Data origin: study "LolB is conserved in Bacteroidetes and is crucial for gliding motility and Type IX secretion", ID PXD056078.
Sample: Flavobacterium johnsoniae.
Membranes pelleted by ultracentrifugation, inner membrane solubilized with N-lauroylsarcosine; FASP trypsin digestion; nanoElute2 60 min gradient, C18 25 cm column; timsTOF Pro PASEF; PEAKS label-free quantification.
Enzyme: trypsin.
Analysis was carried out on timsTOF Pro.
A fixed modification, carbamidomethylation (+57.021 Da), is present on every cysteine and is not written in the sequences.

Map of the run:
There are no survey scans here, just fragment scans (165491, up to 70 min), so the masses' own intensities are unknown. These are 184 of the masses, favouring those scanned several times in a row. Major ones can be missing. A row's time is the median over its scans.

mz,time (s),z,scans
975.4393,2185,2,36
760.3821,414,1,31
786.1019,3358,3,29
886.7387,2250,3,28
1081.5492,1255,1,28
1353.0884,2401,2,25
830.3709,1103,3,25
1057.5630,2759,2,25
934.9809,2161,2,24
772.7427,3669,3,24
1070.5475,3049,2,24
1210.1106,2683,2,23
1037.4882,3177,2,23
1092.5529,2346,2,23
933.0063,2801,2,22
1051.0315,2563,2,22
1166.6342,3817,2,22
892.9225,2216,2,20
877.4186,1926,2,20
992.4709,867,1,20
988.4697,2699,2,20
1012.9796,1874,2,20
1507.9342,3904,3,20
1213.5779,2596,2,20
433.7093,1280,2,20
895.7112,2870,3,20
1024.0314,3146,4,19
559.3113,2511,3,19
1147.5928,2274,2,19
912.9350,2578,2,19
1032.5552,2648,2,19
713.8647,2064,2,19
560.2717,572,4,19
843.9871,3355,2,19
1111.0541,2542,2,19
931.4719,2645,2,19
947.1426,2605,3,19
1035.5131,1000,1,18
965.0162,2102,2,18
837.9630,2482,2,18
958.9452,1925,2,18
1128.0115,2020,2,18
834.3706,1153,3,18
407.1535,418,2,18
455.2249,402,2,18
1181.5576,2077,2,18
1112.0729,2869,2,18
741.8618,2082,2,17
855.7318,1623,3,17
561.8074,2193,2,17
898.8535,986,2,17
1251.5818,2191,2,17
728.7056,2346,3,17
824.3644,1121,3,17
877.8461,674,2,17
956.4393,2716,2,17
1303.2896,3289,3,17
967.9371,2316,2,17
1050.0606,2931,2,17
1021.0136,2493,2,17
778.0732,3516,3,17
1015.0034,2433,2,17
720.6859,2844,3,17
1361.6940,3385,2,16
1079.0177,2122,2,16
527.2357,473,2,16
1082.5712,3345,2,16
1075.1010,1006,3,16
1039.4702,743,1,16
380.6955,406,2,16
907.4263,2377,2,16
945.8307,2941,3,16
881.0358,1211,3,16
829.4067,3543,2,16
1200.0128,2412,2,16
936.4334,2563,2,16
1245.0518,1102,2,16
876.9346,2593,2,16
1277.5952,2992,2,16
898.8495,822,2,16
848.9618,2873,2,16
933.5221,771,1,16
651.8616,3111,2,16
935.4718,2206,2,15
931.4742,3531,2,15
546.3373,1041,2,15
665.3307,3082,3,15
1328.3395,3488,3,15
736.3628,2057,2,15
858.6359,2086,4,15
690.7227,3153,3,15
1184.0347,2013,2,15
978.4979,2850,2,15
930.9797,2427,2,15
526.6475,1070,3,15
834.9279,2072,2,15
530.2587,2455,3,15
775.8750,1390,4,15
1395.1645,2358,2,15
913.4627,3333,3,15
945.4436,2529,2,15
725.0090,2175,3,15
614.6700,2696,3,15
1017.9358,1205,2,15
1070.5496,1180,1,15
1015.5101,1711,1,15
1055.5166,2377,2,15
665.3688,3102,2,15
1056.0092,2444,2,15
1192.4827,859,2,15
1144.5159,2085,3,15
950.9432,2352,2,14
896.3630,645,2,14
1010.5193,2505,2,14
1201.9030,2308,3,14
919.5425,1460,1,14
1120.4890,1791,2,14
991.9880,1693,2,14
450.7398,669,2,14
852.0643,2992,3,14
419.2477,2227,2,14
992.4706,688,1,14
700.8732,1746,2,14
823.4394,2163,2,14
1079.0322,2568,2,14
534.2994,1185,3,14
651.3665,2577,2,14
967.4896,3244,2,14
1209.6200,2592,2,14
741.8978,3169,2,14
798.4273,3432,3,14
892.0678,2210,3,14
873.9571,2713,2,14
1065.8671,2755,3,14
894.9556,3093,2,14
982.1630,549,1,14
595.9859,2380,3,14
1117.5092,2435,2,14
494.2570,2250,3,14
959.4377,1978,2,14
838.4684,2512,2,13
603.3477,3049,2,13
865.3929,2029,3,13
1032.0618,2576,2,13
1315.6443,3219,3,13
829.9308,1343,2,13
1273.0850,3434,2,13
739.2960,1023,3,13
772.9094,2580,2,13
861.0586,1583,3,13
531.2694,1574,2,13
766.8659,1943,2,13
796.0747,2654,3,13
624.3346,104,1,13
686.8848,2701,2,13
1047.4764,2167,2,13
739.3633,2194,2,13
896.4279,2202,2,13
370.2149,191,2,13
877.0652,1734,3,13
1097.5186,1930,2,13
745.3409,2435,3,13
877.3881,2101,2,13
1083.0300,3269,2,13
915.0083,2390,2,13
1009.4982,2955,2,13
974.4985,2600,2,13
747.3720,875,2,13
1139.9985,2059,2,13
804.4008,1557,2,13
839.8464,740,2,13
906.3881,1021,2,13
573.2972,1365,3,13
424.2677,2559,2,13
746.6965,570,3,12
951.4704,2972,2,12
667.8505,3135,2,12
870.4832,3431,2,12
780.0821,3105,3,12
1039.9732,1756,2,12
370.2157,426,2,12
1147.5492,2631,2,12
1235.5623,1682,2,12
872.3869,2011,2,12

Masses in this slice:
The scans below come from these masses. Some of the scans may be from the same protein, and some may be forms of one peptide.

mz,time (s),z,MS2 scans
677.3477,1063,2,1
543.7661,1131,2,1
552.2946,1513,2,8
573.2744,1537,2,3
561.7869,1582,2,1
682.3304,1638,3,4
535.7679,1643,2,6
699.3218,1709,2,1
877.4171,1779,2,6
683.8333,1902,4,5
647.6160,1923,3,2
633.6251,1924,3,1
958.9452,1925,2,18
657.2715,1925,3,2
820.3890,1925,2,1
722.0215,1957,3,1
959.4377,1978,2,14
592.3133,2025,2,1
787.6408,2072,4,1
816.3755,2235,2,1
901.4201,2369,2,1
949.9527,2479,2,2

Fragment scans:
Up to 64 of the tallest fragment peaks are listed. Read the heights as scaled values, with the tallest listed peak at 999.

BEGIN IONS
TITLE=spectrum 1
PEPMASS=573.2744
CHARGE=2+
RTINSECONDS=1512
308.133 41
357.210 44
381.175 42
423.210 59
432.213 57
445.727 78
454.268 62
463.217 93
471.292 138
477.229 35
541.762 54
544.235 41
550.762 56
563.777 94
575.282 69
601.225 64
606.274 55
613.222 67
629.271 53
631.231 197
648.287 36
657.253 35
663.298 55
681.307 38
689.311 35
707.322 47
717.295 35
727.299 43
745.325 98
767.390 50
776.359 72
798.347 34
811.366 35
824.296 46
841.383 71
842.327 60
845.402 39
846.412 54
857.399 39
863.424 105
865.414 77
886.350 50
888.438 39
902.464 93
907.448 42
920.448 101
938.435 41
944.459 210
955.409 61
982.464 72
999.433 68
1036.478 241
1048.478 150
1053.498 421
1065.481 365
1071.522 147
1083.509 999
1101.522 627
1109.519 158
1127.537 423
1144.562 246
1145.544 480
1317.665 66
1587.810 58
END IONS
Peak annotations: y4 471.292 | y9 982.464 | b8 886.350 | b9 +I 999.433 | y3-NH3 357.210 | y4-NH3 454.268 | y5-H2O 606.274 | y6-H2O 707.322 | y8-H2O 907.448 | b6-H2O 657.253 | p 1145.544
Sequence: YGSLTEPNIK with an aluminium ion in place of three protons (+23.958 Da) (unlocalised)
Assignment confidence: tentative
Protein: SusC-like TonB-dependent receptor (Fjoh_0736, A5FLZ8), if the peptide is right

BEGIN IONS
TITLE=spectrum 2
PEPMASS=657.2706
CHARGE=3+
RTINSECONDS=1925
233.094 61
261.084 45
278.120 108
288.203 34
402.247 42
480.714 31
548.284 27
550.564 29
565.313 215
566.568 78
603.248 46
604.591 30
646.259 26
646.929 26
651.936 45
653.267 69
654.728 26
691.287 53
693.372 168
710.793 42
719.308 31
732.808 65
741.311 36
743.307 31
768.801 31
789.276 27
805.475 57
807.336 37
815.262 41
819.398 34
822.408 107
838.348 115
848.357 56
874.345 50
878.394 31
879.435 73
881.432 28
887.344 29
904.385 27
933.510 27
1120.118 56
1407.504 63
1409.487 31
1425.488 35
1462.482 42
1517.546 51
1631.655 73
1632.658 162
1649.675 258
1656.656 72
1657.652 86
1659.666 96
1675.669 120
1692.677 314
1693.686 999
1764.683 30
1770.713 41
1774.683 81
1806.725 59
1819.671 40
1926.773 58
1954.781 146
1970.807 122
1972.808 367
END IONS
Peak annotations: y2 +IR 288.203 | y3 +N 402.247 | y4 +Y 565.313 | y5 +Q 693.372 | y6 +E 822.408 | y7 +G 879.435 | y14 1692.677 | y15 +N 1806.725 | y4-NH3 548.284 | y14-NH3 1675.669 | y14-NH3²⁺ 838.348 | b2-NH3 261.084
Sequence: YNPDTGYLNGEQYNIR, carrying an iron(III) ion in place of three protons (+52.911 Da) at an undetermined site
Assignment confidence: fairly confident
Protein: SusC-like TonB-dependent receptor (Fjoh_0736, A5FLZ8)

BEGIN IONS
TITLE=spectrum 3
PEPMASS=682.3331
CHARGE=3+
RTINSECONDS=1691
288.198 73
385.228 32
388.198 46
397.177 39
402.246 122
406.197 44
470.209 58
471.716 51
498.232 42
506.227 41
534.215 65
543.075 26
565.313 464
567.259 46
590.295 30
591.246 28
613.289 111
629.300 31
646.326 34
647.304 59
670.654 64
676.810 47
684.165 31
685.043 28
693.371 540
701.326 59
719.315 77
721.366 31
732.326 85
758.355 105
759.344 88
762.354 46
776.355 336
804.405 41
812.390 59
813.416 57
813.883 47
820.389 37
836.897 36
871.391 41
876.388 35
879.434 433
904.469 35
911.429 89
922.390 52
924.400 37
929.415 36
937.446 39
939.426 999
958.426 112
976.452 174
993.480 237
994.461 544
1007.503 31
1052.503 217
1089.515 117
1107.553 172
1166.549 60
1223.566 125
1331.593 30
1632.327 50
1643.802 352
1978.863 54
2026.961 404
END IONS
Relative to scan 2, the neutral mass is about 75.19 Da heavier. The peaks in common include that scan's y2, y3, y4, y5 and y7.
Peak annotations: y2 +IR 288.198 | y3 +N 402.246 | y4 +Y 565.313 | y5 +Q 693.371 | y7 +GE 879.434 | y8 +N 993.480 | y14²⁺ 820.389 | b7 776.355 | b8 +Y 939.426 | b8²⁺ 470.209 | b9 +L 1052.503 | b10 +N 1166.549 | b11 +G 1223.566 | b12²⁺ +E 676.810 | y6-H2O 804.405 | y8-NH3 976.452 | y9-NH3 1089.515 | b3-H2O 388.198 | b6-H2O 701.326 | b7-H2O 758.355 | b7-NH3 759.344 | b8-NH3 922.390 | b13-NH3²⁺ 732.326 | a8 911.429 | int PDTGYL 647.304
Sequence: KYNPDTGYLNGEQYNIR
Assignment confidence: confident
Protein: SusC-like TonB-dependent receptor (Fjoh_0736, A5FLZ8)

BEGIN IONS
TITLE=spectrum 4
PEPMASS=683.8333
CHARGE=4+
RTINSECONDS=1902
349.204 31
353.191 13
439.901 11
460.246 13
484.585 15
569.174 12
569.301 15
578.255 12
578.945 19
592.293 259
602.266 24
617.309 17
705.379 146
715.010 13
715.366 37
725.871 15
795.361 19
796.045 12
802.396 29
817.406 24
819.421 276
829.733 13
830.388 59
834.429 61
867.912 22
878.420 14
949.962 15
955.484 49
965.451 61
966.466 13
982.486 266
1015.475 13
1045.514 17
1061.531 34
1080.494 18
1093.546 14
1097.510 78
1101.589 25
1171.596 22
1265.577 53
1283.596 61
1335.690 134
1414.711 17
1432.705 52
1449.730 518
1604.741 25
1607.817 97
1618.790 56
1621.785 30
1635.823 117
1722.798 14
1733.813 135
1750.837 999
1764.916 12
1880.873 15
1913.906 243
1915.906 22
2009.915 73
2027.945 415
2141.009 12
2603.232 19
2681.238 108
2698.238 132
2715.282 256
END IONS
Peak annotations: y3 +TTK 349.204 | y5 +NE 592.293 | y6 +I 705.379 | y6²⁺ 353.191 | y7 +N 819.421 | y8 +Y 982.486 | y9 +D 1097.510 | y10 +W 1283.596 | y16²⁺ 949.962 | b6 834.429 | b9 +PVA 1101.589 | b11 +SF 1335.690 | b12 +N 1449.730 | b13 +W 1635.823 | b14 +D 1750.837 | b15 +Y 1913.906 | b16 +N 2027.945 | b17 +I 2141.009 | y4-H2O 460.246 | y7-NH3 802.396 | y8-NH3 965.451 | y9-NH3 1080.494 | y10-H2O 1265.577 | y16-H2O 1880.873 | b6-NH3 817.406 | b10-NH3 1171.596 | b12-NH3 1432.705 | b13-NH3 1618.790 | b14-NH3 1733.813 | b16-H2O 2009.915 | a13 1607.817
Sequence: KNYYHKPVASFNWDYNINETTK
Assignment confidence: fairly confident
Protein: SusC-like TonB-dependent receptor (Fjoh_0736, A5FLZ8)

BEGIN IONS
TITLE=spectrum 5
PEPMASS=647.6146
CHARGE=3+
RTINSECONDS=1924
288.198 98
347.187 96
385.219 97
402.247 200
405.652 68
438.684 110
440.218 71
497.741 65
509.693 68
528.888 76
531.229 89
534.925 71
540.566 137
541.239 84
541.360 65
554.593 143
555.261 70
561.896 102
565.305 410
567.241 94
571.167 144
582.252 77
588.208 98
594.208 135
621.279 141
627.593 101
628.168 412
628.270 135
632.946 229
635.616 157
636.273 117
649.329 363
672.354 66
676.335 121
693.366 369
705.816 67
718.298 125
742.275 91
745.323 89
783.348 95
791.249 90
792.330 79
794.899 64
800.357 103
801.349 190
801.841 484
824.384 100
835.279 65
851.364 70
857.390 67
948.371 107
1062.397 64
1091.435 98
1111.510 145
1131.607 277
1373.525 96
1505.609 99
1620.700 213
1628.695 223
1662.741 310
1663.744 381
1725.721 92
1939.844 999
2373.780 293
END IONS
Compared with scan 2, the neutral mass is about 28.97 Da lighter. Shared peaks include that scan's y2, y3, y4 and y5. Shifted by that mass: that scan's y14 to 1663.744.
Peak annotations: y2 +IR 288.198 | y3 +N 402.247 | y4 +Y 565.305 | y5 +Q 693.366 | y5²⁺ 347.187 | y7²⁺ +GE 440.218 | y14 1663.744 | b7 835.279 | b8 +L 948.371 | b9 +N 1062.397 | y3-NH3 385.219 | y5-NH3 676.335
Sequence: YNPDTGYLNGEQYNIR + an aluminium ion in place of three protons (+23.958 Da) (site open)
Assignment confidence: fairly confident
Protein: SusC-like TonB-dependent receptor (Fjoh_0736, A5FLZ8)

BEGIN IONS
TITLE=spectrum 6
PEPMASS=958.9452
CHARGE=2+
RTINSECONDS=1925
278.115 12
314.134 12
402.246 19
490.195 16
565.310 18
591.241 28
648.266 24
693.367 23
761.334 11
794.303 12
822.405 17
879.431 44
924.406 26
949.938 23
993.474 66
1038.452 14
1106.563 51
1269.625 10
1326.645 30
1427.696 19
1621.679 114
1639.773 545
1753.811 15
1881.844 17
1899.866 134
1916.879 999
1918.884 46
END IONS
Compared with scan 5, this peptide measures about 23.95 Da lighter. The peaks in common include scan 5's y3, y4 and y5. Shifted by that mass: that scan's b8 to 924.406, b9 to 1038.452, y14 to 1639.773.
Peak annotations: y3 +NIR 402.246 | y4 +Y 565.310 | y5 +Q 693.367 | y6 +E 822.405 | y7 +G 879.431 | y8 +N 993.474 | y9 +L 1106.563 | y10 +Y 1269.625 | y11 +G 1326.645 | y12 +T 1427.696 | y14 +PD 1639.773 | y15 +N 1753.811 | b2 +YN 278.115 | b4 +PD 490.195 | b5 +T 591.241 | b6 +G 648.266 | b8 +YL 924.406 | b9 +N 1038.452 | b7-NH3 794.303 | p-H2O²⁺ 949.938 | p 1916.879 | int PDT 314.134
Sequence: YNPDTGYLNGEQYNIR
Assignment confidence: confident
Protein: SusC-like TonB-dependent receptor (Fjoh_0736, A5FLZ8)

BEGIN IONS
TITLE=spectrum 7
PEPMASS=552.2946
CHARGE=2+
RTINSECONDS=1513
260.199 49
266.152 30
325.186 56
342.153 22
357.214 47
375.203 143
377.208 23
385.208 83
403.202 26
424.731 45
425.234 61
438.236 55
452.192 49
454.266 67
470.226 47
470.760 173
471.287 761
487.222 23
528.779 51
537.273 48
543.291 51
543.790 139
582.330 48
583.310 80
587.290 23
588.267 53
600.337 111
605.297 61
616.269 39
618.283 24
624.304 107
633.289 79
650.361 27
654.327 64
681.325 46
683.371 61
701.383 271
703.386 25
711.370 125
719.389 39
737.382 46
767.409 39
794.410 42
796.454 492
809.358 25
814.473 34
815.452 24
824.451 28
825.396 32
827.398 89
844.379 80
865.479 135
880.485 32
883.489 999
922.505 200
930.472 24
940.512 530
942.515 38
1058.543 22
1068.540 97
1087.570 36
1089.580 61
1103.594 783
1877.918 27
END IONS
Peak annotations: y2 +IK 260.199 | y4 +PN 471.287 | y5 +E 600.337 | y6 +T 701.383 | y7 +L 814.473 | y8 +S[Dehydrated] 883.489 | y9 +G 940.512 | y9²⁺ 470.760 | b4 403.202 | b6 +TE 633.289 | b8 +PN 844.379 | y3-NH3 357.214 | y4-NH3 454.266 | y5-H2O 582.330 | y5-NH3 583.310 | y6-H2O 683.371 | y7-H2O 796.454 | y8-H2O 865.479 | y9-H2O 922.505 | a4 375.203 | a6 605.297 | p-H2O²⁺ 543.291 | int PNI 325.186
Sequence: YGS[Dehydrated]LTEPNIK
Assignment confidence: fairly confident
Protein: SusC-like TonB-dependent receptor (Fjoh_0736, A5FLZ8)

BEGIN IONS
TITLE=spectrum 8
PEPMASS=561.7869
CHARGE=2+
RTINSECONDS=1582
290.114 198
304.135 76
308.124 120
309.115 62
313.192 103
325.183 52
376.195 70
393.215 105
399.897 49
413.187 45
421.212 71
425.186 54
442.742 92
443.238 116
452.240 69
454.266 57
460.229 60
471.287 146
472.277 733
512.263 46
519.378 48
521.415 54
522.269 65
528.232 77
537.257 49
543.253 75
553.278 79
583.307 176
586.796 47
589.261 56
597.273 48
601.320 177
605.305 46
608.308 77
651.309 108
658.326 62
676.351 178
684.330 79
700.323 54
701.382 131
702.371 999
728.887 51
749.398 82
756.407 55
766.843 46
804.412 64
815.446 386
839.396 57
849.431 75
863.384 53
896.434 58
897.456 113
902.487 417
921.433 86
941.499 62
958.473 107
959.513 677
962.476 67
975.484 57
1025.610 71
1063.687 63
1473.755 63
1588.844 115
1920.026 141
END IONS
Peak annotations: y4 472.277 | y5 +E 601.320 | y6 +T 702.371 | y7 +L 815.446 | y8 +S 902.487 | y9 +G 959.513 | b3 +YGS 308.124 | b4 +L 421.212 | b5 +T 522.269 | b6 +E 651.309 | b8 +PN[Deamidated] 863.384 | y4-H2O 454.266 | y5-H2O 583.307 | y8-H2O²⁺ 442.742 | y8-NH3²⁺ 443.238 | y9-H2O 941.499 | b3-H2O 290.114 | b9-H2O 958.473 | a4 393.215 | p-NH3²⁺ 553.278
Sequence: YGSLTEPN[Deamidated]IK
Assignment confidence: fairly confident
Protein: SusC-like TonB-dependent receptor (Fjoh_0736, A5FLZ8)

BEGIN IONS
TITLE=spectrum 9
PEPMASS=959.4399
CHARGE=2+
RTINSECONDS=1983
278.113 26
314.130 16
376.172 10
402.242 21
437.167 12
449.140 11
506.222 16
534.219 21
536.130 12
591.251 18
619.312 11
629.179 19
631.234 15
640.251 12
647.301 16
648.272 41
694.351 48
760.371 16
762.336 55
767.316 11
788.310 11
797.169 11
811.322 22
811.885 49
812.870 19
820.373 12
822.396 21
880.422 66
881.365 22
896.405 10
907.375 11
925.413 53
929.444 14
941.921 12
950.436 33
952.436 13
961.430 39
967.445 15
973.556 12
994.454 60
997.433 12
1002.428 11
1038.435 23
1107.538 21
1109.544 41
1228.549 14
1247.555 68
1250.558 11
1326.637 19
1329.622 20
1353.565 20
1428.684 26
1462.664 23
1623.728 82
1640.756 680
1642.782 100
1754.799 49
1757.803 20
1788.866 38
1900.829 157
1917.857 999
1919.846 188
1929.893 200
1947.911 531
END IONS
Compared with scan 6, this peptide measures about 0.99 Da heavier. Shared peaks include that scan's b2, b5, b6, b9 and y3. Shifted by that mass: that scan's y5 to 694.351, y7 to 880.422, y8 to 994.454, y9 to 1107.538, y12 to 1428.684.
Peak annotations: y3 +NIR 402.242 | y5 +Q[Deamidated]Y 694.351 | y7 +GE 880.422 | y8 +N 994.454 | y9 +L 1107.538 | y12 +TGY 1428.684 | y14 +PD 1640.756 | y15 +N 1754.799 | b2 +YN 278.113 | b5 +PDT 591.251 | b6 +G 648.272 | b7 +Y 811.322 | b9 +LN 1038.435 | b12 +GEQ[Deamidated] 1353.565 | y14-NH3 1623.728 | y14-H2O²⁺ 811.885 | b6-NH3 631.234 | b8-NH3 907.375 | p-H2O²⁺ 950.436 | p 1917.857 | int DTGY 437.167 | int PDTGY 534.219 | int PDTGYL 647.301
Sequence: YNPDTGYLNGEQ[Deamidated]YNIR
Assignment confidence: fairly confident
Lower-ranked matches: YNPDTGYLNGEQYN[Deamidated]IR - doubtful
Protein: SusC-like TonB-dependent receptor (Fjoh_0736, A5FLZ8)

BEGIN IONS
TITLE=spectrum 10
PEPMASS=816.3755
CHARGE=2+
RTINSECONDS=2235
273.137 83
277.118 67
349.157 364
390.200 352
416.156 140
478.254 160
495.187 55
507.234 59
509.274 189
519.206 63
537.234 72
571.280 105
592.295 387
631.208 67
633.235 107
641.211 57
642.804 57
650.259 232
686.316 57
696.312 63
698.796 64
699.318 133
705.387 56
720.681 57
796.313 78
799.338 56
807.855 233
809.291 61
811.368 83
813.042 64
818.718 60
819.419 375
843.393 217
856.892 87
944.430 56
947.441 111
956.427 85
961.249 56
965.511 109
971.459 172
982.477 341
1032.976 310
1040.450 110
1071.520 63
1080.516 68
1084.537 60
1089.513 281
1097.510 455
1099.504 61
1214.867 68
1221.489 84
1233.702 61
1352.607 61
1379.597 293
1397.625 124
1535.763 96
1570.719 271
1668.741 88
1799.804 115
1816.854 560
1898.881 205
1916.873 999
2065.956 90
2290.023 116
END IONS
Compared with scan 4, this peptide measures about 1100.57 Da lighter. Shared peaks include scan 4's y5, y6, y7, y8 and y9. Shifted by that mass: that scan's b12 to 349.157 (b3 here), b14 to 650.259 (b5 here), b17 to 1040.450 (b8 here).
Peak annotations: y4 478.254 | y5 +N 592.295 | y6 +I 705.387 | y7 +N 819.419 | y8 +Y 982.477 | y9 +D 1097.510 | y11 +NW 1397.625 | y11²⁺ 699.318 | b3 +SFN 349.157 | b5 +WD 650.259 | b8 +YNI 1040.450 | y11-H2O 1379.597 | b5-NH3 633.235 | p-NH3²⁺ 807.855 | int NWD 416.156
Sequence: SFNWDYNINETTK
Assignment confidence: confident
Protein: SusC-like TonB-dependent receptor (Fjoh_0736, A5FLZ8)

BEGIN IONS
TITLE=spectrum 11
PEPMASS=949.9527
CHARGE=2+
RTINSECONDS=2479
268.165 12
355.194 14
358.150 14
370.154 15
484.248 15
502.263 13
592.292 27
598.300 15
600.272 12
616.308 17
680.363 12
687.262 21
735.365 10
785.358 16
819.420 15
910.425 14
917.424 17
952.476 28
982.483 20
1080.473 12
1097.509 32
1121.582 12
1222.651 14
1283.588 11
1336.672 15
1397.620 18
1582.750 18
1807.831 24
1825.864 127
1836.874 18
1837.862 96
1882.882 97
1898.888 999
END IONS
Against scan 10, this peptide measures about 267.15 Da heavier. Recurring here: scan 10's y5, y7, y8, y9 and y11. Moved by the same mass: that scan's b3 to 616.308 (b6 here).
Peak annotations: y5 592.292 | y7 +NI 819.420 | y8 +Y 982.483 | y9 +D 1097.509 | y10 +W 1283.588 | y11 +N 1397.620 | b3 +PVA 268.165 | b4 +S 355.194 | b5 +F 502.263 | b6 +N 616.308 | b9 +WDY 1080.473 | b6-H2O 598.300 | b7-NH3 785.358 | p 1898.888
Sequence: PVASFNWDYNINETTK
Assignment confidence: fairly confident
Protein: SusC-like TonB-dependent receptor (Fjoh_0736, A5FLZ8)

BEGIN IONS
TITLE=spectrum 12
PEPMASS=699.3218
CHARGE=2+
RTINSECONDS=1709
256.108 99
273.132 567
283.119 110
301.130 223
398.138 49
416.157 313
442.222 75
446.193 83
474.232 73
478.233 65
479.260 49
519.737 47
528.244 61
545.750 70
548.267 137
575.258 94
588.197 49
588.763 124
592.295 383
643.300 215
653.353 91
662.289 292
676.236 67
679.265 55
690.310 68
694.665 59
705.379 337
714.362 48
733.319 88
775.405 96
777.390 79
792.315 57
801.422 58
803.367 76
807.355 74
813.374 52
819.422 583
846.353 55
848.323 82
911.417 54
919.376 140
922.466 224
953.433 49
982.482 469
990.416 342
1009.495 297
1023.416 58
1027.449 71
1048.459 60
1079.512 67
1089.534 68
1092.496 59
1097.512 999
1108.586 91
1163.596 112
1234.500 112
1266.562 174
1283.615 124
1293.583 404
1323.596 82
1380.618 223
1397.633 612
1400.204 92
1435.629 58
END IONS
Compared with scan 10, this peptide measures about 234.11 Da lighter. The peaks in common include that scan's y5, y6, y7, y8 and y9. Shifted by that mass: that scan's b5 to 416.157 (b3 here).
Peak annotations: y5 592.295 | y6 +I 705.379 | y7 +N 819.422 | y8 +Y 982.482 | y9 +D 1097.512 | b2 +NW 301.130 | b3 +D 416.157 | y9-H2O 1079.512 | y10-NH3 1266.562 | b2-H2O 283.119 | b5-NH3 676.236 | b10-NH3 1234.500 | a2 273.132 | p-H2O²⁺ 690.310 | p 1397.633
Sequence: NWDYNINETTK
Assignment confidence: confident
Protein: SusC-like TonB-dependent receptor (Fjoh_0736, A5FLZ8)

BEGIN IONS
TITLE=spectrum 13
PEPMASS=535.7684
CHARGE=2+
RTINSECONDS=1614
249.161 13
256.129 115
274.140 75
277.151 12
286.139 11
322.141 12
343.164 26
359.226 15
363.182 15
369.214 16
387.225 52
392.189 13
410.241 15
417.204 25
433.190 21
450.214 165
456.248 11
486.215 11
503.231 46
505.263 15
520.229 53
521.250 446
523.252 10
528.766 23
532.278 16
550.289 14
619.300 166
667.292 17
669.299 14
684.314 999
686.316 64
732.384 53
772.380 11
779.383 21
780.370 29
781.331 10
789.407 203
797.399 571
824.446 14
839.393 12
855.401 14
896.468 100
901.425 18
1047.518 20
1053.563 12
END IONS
Peak annotations: y3 +MGR 363.182 | y4 +S 450.214 | y5 +A 521.250 | y6 +Y 684.314 | y7 +L 797.399 | y8 +V 896.468 | b3 +SSV 274.140 | b4 +L 387.225 | b5 +Y 550.289 | b8 +ASM 839.393 | y4-NH3 433.190 | y6-NH3 667.292 | y7-H2O 779.383 | y7-NH3 780.370 | b3-H2O 256.129 | b4-H2O 369.214 | b5-H2O 532.278 | int YAS 322.141
Sequence: SSVLYASMGR
Assignment confidence: confident
Protein: SusC-like TonB-dependent receptor (Fjoh_0736, A5FLZ8)

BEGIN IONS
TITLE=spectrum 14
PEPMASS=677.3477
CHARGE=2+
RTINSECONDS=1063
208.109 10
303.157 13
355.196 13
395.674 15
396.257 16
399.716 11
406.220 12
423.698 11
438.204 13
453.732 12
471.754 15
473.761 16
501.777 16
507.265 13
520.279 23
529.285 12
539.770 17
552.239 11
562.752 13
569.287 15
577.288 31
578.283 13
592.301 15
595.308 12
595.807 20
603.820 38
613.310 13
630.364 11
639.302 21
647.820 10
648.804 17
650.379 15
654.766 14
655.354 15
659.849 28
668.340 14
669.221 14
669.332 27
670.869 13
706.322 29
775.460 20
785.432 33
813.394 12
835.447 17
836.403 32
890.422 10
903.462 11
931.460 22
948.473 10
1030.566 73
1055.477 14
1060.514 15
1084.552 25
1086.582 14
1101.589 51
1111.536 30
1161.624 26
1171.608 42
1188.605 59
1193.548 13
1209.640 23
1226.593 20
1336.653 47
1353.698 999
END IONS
Peak annotations: y5 520.279 | y7 +HK 785.432 | y9 +YY 1111.536 | y10²⁺ +N 613.310 | b5 706.322 | b7 +KP 931.460 | b8 +V 1030.566 | b9 +A 1101.589 | b10 +S 1188.605 | y6-H2O 630.364 | b4-NH3 552.239 | b8-NH3²⁺ 507.265 | b9-NH3 1084.552 | b10-NH3 1171.608 | p-H2O²⁺ 668.340 | p 1353.698
Sequence: KNYYHKPVASF
Assignment confidence: confident
Protein: SusC-like TonB-dependent receptor (Fjoh_0736, A5FLZ8)

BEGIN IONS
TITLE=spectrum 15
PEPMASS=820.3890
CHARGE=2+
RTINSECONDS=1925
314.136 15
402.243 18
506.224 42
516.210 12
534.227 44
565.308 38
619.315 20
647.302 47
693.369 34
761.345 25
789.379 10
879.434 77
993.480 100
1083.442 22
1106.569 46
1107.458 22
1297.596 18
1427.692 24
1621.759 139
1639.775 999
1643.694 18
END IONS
Compared with scan 6, the neutral mass is about 277.11 Da lighter. Recurring here: scan 6's y3, y4, y5, y7, y8, y9 and y12. Moved by the same mass: that scan's b5 to 314.136 (b3 here), b8 to 647.302 (b6 here), b9 to 761.345 (b7 here).
Peak annotations: y3 +NIR 402.243 | y4 +Y 565.308 | y5 +Q 693.369 | y7 +GE 879.434 | y8 +N 993.480 | y9 +L 1106.569 | y12 +TGY 1427.692 | b3 +PDT 314.136 | b5 +GY 534.227 | b6 +L 647.302 | b7 +N 761.345 | b5-H2O 516.210 | a5 506.224 | p 1639.775
Sequence: PDTGYLNGEQYNIR
Assignment confidence: confident
Protein: SusC-like TonB-dependent receptor (Fjoh_0736, A5FLZ8)

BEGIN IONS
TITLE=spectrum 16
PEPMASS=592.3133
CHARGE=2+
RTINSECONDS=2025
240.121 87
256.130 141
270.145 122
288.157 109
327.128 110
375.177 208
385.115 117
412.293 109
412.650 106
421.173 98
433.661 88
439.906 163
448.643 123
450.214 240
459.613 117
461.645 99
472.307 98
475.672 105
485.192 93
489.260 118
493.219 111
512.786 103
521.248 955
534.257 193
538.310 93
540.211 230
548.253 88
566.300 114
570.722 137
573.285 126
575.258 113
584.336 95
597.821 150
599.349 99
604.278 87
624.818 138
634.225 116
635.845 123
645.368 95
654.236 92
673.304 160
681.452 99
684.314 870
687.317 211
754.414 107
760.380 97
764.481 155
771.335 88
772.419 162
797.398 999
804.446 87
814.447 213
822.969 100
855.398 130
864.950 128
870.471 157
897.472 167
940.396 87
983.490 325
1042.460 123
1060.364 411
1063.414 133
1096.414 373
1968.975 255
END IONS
Relative to scan 13, the neutral mass is about 113.09 Da heavier. Shared peaks include that scan's y4, y5, y6 and y7.
Peak annotations: y4 450.214 | y5 +A 521.248 | y6 +Y 684.314 | y7 +L 797.398 | y9 +SV 983.490 | b3 +LSS 288.157 | b3-H2O 270.145 | b6-H2O 645.368
Sequence: LSSVLYASMGR
Assignment confidence: confident
Protein: SusC-like TonB-dependent receptor (Fjoh_0736, A5FLZ8)

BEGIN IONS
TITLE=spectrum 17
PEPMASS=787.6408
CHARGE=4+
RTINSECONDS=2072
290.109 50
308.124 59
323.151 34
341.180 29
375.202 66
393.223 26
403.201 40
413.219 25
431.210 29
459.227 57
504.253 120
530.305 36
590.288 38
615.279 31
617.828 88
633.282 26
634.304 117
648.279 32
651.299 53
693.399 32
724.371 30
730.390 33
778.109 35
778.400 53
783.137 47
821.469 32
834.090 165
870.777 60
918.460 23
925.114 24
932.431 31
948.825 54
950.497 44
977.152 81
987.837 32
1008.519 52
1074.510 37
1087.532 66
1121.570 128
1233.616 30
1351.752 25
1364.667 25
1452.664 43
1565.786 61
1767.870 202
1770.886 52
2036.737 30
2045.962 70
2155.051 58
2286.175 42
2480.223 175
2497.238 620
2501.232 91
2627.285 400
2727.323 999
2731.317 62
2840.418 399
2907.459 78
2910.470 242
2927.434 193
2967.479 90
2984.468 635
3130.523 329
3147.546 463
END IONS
Against scan 8, this peptide measures about 2024.97 Da heavier. Recurring here: scan 8's b3 and b6. Moved by the same mass: scan 8's y4 to 2497.238 (y21 here), y6 to 2727.323 (y23 here), y7 to 2840.418 (y24 here), y8 to 2927.434 (y25 here), y9 to 2984.468 (y26 here).
Peak annotations: y5 693.399 | y6 +Q 821.469 | y7 +E 950.497 | y9 +NG 1121.570 | y10²⁺ +L 617.828 | y13²⁺ +TGY 778.400 | y15 +PD 1767.870 | y19 2286.175 | y21 +PN 2497.238 | y23 +TE 2727.323 | y24 +L 2840.418 | y25 +S 2927.434 | y26 +G 2984.468 | b3 +YGS 308.124 | b6 +LTE 651.299 | y18-H2O 2155.051 | y21-NH3 2480.223 | y25-NH3 2910.470 | y26-NH3 2967.479 | b3-H2O 290.109 | b4-H2O 403.201 | b5-H2O 504.253 | b6-H2O 633.282 | p-H2O⁴⁺ 783.137 | p 3147.546 | int SLTE 431.210 | int PNIKYN 730.390
Sequence: YGSLTEPNIKYNPDTGYLNGEQYNIRK
Assignment confidence: confident
Protein: SusC-like TonB-dependent receptor (Fjoh_0736, A5FLZ8)

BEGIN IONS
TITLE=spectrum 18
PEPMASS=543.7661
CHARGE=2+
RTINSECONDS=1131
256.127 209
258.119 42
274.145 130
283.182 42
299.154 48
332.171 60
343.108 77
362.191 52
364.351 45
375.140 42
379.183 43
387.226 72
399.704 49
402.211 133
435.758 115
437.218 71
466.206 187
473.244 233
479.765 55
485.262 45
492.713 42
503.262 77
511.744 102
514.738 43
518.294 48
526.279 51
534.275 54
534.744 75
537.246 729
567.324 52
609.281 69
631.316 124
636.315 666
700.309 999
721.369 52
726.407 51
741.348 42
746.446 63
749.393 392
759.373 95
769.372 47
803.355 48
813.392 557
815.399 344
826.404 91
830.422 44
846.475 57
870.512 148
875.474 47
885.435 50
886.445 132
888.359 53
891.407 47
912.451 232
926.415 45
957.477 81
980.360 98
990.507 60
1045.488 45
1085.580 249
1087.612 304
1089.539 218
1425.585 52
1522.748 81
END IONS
Compared with scan 13, the neutral mass is about 16.00 Da heavier. Shared peaks include that scan's b3 and b4. Shifted by that mass: scan 13's y3 to 379.183, y4 to 466.206, y5 to 537.246, y6 to 700.309, y7 to 813.392.
Peak annotations: y3 +M[Oxidation]GR 379.183 | y4 +S 466.206 | y5 +A 537.246 | y6 +Y 700.309 | y7 +L 813.392 | y8 +V 912.451 | b3 +SSV 274.145 | b4 +L 387.226 | y4-CH4SO 402.211 | y5-CH4SO 473.244 | y6-CH4SO 636.315 | y7-CH4SO 749.393 | b3-H2O 256.127
Sequence: SSVLYASM[Oxidation]GR
Assignment confidence: confident
Protein: SusC-like TonB-dependent receptor (Fjoh_0736, A5FLZ8)

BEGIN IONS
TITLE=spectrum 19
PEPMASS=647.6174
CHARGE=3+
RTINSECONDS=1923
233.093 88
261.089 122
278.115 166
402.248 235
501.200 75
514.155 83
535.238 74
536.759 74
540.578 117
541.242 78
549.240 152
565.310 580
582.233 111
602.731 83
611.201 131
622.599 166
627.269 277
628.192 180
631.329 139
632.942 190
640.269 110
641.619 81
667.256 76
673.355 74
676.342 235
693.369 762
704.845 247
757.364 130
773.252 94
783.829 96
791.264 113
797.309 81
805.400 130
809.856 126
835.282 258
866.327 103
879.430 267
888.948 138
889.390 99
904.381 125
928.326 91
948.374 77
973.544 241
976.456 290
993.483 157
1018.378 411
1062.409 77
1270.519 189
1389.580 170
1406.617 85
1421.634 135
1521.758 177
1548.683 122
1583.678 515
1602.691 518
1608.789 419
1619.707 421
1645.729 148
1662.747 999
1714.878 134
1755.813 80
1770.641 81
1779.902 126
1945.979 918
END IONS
Same precursor as scan 5 and at about the same time. Shared peaks include that scan's b7, b8, b9, y3, y4 and y5.
Peak annotations: y3 +NIR 402.248 | y4 +Y 565.310 | y5 +Q 693.369 | y7 +GE 879.430 | y8 +N 993.483 | y13²⁺ 783.829 | y15²⁺ +NP 889.390 | b2 +YN 278.115 | b4 +PD[Cation:Al] 514.155 | b7 +TGY 835.282 | b8 +L 948.374 | b9 +N 1062.409 | y5-NH3 676.342 | y8-NH3 976.456 | y13-H2O 1548.683 | y14-H2O 1645.729 | b2-NH3 261.089 | p-H2O³⁺ 641.619
Sequence: YNPDTGYLNGEQYNIR, carrying an aluminium ion in place of three protons (+23.958 Da) at an undetermined site
Assignment confidence: fairly confident
Protein: SusC-like TonB-dependent receptor (Fjoh_0736, A5FLZ8)

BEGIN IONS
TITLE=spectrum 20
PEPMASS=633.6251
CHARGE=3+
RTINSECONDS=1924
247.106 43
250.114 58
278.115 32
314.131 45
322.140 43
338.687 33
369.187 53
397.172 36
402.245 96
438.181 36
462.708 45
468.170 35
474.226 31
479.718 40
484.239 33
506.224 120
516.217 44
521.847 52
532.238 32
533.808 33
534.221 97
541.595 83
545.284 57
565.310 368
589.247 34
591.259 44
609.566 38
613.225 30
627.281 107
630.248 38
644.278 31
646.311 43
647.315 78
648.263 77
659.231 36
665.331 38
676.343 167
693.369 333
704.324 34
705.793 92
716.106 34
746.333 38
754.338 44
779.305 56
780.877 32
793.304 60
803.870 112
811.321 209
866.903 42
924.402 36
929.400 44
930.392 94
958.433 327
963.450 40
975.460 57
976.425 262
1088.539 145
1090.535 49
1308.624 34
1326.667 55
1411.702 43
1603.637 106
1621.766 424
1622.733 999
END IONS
Against scan 6, this peptide measures about 18.02 Da lighter. Recurring here: scan 6's b2, b6, b8, y3, y4 and y5. Shifted by that mass: that scan's y8 to 975.460, y9 to 1088.539, y11 to 1308.624, y14 to 1621.766.
Peak annotations: y3 +NIR 402.245 | y4 +Y 565.310 | y5 +Q 693.369 | y8 +NGE[Dehydrated] 975.460 | y9 +L 1088.539 | y11 +GY 1308.624 | y14 +PDT 1621.766 | b2 +YN 278.115 | b6 648.263 | b7 +Y 811.321 | b8 +L 924.402 | y5-NH3 676.343 | y8-NH3 958.433 | y8-NH3²⁺ 479.718 | y11-NH3²⁺ 646.311 | y13-NH3²⁺ 754.338 | b6-H2O 630.248 | b7-H2O 793.304 | a2 250.114 | int TGY 322.140 | int PDTGY 534.221
Sequence: YNPDTGYLNGE[Dehydrated]QYNIR
Assignment confidence: fairly confident
Protein: SusC-like TonB-dependent receptor (Fjoh_0736, A5FLZ8)

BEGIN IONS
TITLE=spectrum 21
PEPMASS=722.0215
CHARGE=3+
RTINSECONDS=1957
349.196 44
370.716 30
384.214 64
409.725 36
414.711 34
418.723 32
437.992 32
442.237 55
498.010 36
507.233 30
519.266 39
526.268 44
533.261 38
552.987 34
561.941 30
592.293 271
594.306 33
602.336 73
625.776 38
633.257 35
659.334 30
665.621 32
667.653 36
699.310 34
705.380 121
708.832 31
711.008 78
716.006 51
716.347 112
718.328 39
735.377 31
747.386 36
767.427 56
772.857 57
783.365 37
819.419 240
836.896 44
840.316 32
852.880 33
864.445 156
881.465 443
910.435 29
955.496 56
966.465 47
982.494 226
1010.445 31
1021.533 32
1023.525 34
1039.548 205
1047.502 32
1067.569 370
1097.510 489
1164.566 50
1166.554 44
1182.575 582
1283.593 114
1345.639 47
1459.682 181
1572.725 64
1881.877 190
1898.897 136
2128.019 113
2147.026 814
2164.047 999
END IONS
Relative to scan 11, this peptide measures about 265.15 Da heavier. Shared peaks include scan 11's y5, y7, y8, y9 and y10. Moved by the same mass: that scan's b5 to 767.427 (b7 here), b6 to 881.465 (b8 here), b9 to 1345.639 (b11 here).
Peak annotations: y5 592.293 | y6 +I 705.380 | y7 +N 819.419 | y8 +Y 982.494 | y9 +D 1097.510 | y10 +W 1283.593 | y12²⁺ +FN 772.857 | y16 1898.897 | b7 767.427 | b7²⁺ 384.214 | b8 +N 881.465 | b10 +WD 1182.575 | b11 +Y 1345.639 | b12 +N 1459.682 | y16-NH3 1881.877 | b6-H2O 602.336 | b8-NH3 864.445 | b10-H2O 1164.566 | p-NH3³⁺ 716.347 | p 2164.047
Sequence: HKPVASFNWDYNINETTK
Assignment confidence: confident
Protein: SusC-like TonB-dependent receptor (Fjoh_0736, A5FLZ8)

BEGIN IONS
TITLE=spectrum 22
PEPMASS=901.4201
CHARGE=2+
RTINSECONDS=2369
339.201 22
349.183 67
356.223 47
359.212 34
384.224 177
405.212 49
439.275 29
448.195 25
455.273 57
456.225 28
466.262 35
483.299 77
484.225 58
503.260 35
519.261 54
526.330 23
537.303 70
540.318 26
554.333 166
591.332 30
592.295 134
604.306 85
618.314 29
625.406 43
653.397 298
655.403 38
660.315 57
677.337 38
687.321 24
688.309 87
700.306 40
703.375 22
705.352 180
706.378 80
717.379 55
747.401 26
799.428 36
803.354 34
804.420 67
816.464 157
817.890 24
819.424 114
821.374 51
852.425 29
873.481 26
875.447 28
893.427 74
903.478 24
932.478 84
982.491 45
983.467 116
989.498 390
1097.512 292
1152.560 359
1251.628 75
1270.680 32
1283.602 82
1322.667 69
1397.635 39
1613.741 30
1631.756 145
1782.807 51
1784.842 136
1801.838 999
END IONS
Against scan 11, this peptide measures about 97.07 Da lighter. Recurring here: that scan's y5, y7, y8, y9, y10 and y11.
Peak annotations: y5 592.295 | y7 +NI 819.424 | y8 +Y 982.491 | y9 +D 1097.512 | y10 +W 1283.602 | y11 +N 1397.635 | y13 +SF 1631.756 | b4 405.212 | b5 +N 519.261 | y13-H2O 1613.741 | b6-H2O 687.321 | b6-NH3 688.309 | p 1801.838
Sequence: VASFNWDYNINETTK
Assignment confidence: confident
Protein: SusC-like TonB-dependent receptor (Fjoh_0736, A5FLZ8)

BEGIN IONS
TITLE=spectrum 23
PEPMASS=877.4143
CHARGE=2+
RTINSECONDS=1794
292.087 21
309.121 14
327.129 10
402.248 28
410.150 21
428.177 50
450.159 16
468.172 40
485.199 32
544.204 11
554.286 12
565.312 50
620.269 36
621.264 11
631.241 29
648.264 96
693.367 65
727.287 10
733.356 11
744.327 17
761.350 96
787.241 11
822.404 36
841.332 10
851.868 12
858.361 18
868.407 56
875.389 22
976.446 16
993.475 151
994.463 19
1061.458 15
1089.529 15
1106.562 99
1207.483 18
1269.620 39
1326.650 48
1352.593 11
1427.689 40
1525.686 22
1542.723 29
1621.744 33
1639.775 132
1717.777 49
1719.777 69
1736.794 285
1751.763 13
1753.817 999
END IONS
Compared with scan 15, the neutral mass is about 114.05 Da heavier. Recurring here: that scan's y3, y4, y5, y8, y9 and y12. Moved by the same mass: scan 15's b3 to 428.177 (b4 here), b5 to 648.264 (b6 here), b6 to 761.350 (b7 here), b7 to 875.389 (b8 here).
Peak annotations: y3 +NIR 402.248 | y4 +Y 565.312 | y5 +Q 693.367 | y6 +E 822.404 | y8 +NG 993.475 | y9 +L 1106.562 | y10 +Y 1269.620 | y11 +G 1326.650 | y12 +T 1427.689 | y13 +D 1542.723 | y14 +P 1639.775 | b3 +NPD 327.129 | b4 +T 428.177 | b5 +G 485.199 | b6 +Y 648.264 | b7 +L 761.350 | b8 +N 875.389 | b10 +GE 1061.458 | b12 +QY 1352.593 | y8-NH3 976.446 | y9-NH3 1089.529 | y13-NH3 1525.686 | y14-H2O 1621.744 | b3-H2O 309.121 | b5-NH3 468.172 | b6-NH3 631.241 | b7-NH3 744.327 | b8-NH3 858.361 | a6 620.269 | a7 733.356 | p-H2O²⁺ 868.407 | p 1753.817
Sequence: NPDTGYLNGEQYNIR
Assignment confidence: confident
Protein: SusC-like TonB-dependent receptor (Fjoh_0736, A5FLZ8)

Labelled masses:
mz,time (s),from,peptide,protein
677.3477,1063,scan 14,KNYYHKPVASF,SusC-like TonB-dependent receptor (A5FLZ8)
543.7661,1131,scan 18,SSVLYASM[Oxidation]GR,SusC-like TonB-dependent receptor (A5FLZ8)
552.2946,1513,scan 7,YGS[Dehydrated]LTEPNIK,SusC-like TonB-dependent receptor (A5FLZ8)
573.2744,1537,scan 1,YGSLTEPNIK + an aluminium ion in place of three protons (+23.958 Da) (site open) (only a guess),"SusC-like TonB-dependent receptor (A5FLZ8), if the peptide is right"
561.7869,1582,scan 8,YGSLTEPN[Deamidated]IK,SusC-like TonB-dependent receptor (A5FLZ8)
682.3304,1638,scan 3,KYNPDTGYLNGEQYNIR,SusC-like TonB-dependent receptor (A5FLZ8)
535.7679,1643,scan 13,SSVLYASMGR,SusC-like TonB-dependent receptor (A5FLZ8)
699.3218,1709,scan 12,NWDYNINETTK,SusC-like TonB-dependent receptor (A5FLZ8)
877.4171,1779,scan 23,NPDTGYLNGEQYNIR,SusC-like TonB-dependent receptor (A5FLZ8)
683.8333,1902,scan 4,KNYYHKPVASFNWDYNINETTK,SusC-like TonB-dependent receptor (A5FLZ8)
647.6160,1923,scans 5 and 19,YNPDTGYLNGEQYNIR with an aluminium ion in place of three protons (+23.958 Da) (unlocalised),SusC-like TonB-dependent receptor (A5FLZ8)
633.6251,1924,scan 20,YNPDTGYLNGE[Dehydrated]QYNIR,SusC-like TonB-dependent receptor (A5FLZ8)
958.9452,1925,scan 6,YNPDTGYLNGEQYNIR,SusC-like TonB-dependent receptor (A5FLZ8)
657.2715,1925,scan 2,"YNPDTGYLNGEQYNIR and an iron(III) ion in place of three protons (+52.911 Da), position not fixed by the fragments",SusC-like TonB-dependent receptor (A5FLZ8)
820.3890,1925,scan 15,PDTGYLNGEQYNIR,SusC-like TonB-dependent receptor (A5FLZ8)
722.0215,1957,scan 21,HKPVASFNWDYNINETTK,SusC-like TonB-dependent receptor (A5FLZ8)
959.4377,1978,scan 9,YNPDTGYLNGEQ[Deamidated]YNIR (site uncertain),SusC-like TonB-dependent receptor (A5FLZ8)
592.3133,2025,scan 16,LSSVLYASMGR,SusC-like TonB-dependent receptor (A5FLZ8)
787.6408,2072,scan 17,YGSLTEPNIKYNPDTGYLNGEQYNIRK,SusC-like TonB-dependent receptor (A5FLZ8)
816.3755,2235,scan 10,SFNWDYNINETTK,SusC-like TonB-dependent receptor (A5FLZ8)
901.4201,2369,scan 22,VASFNWDYNINETTK,SusC-like TonB-dependent receptor (A5FLZ8)
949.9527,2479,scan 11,PVASFNWDYNINETTK,SusC-like TonB-dependent receptor (A5FLZ8)

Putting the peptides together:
- Scans 2, 3, 4, 5, 6, 7, 8, 9, 10, 11, 12, 13, 14, 15, 16, 17, 18, 19, 20, 21, 22 and 23: 15 peptides of SusC-like TonB-dependent receptor (Fjoh_0736, A5FLZ8). These scans cover residues 336-394 of its 942 residues. Scan 1 may belong here too.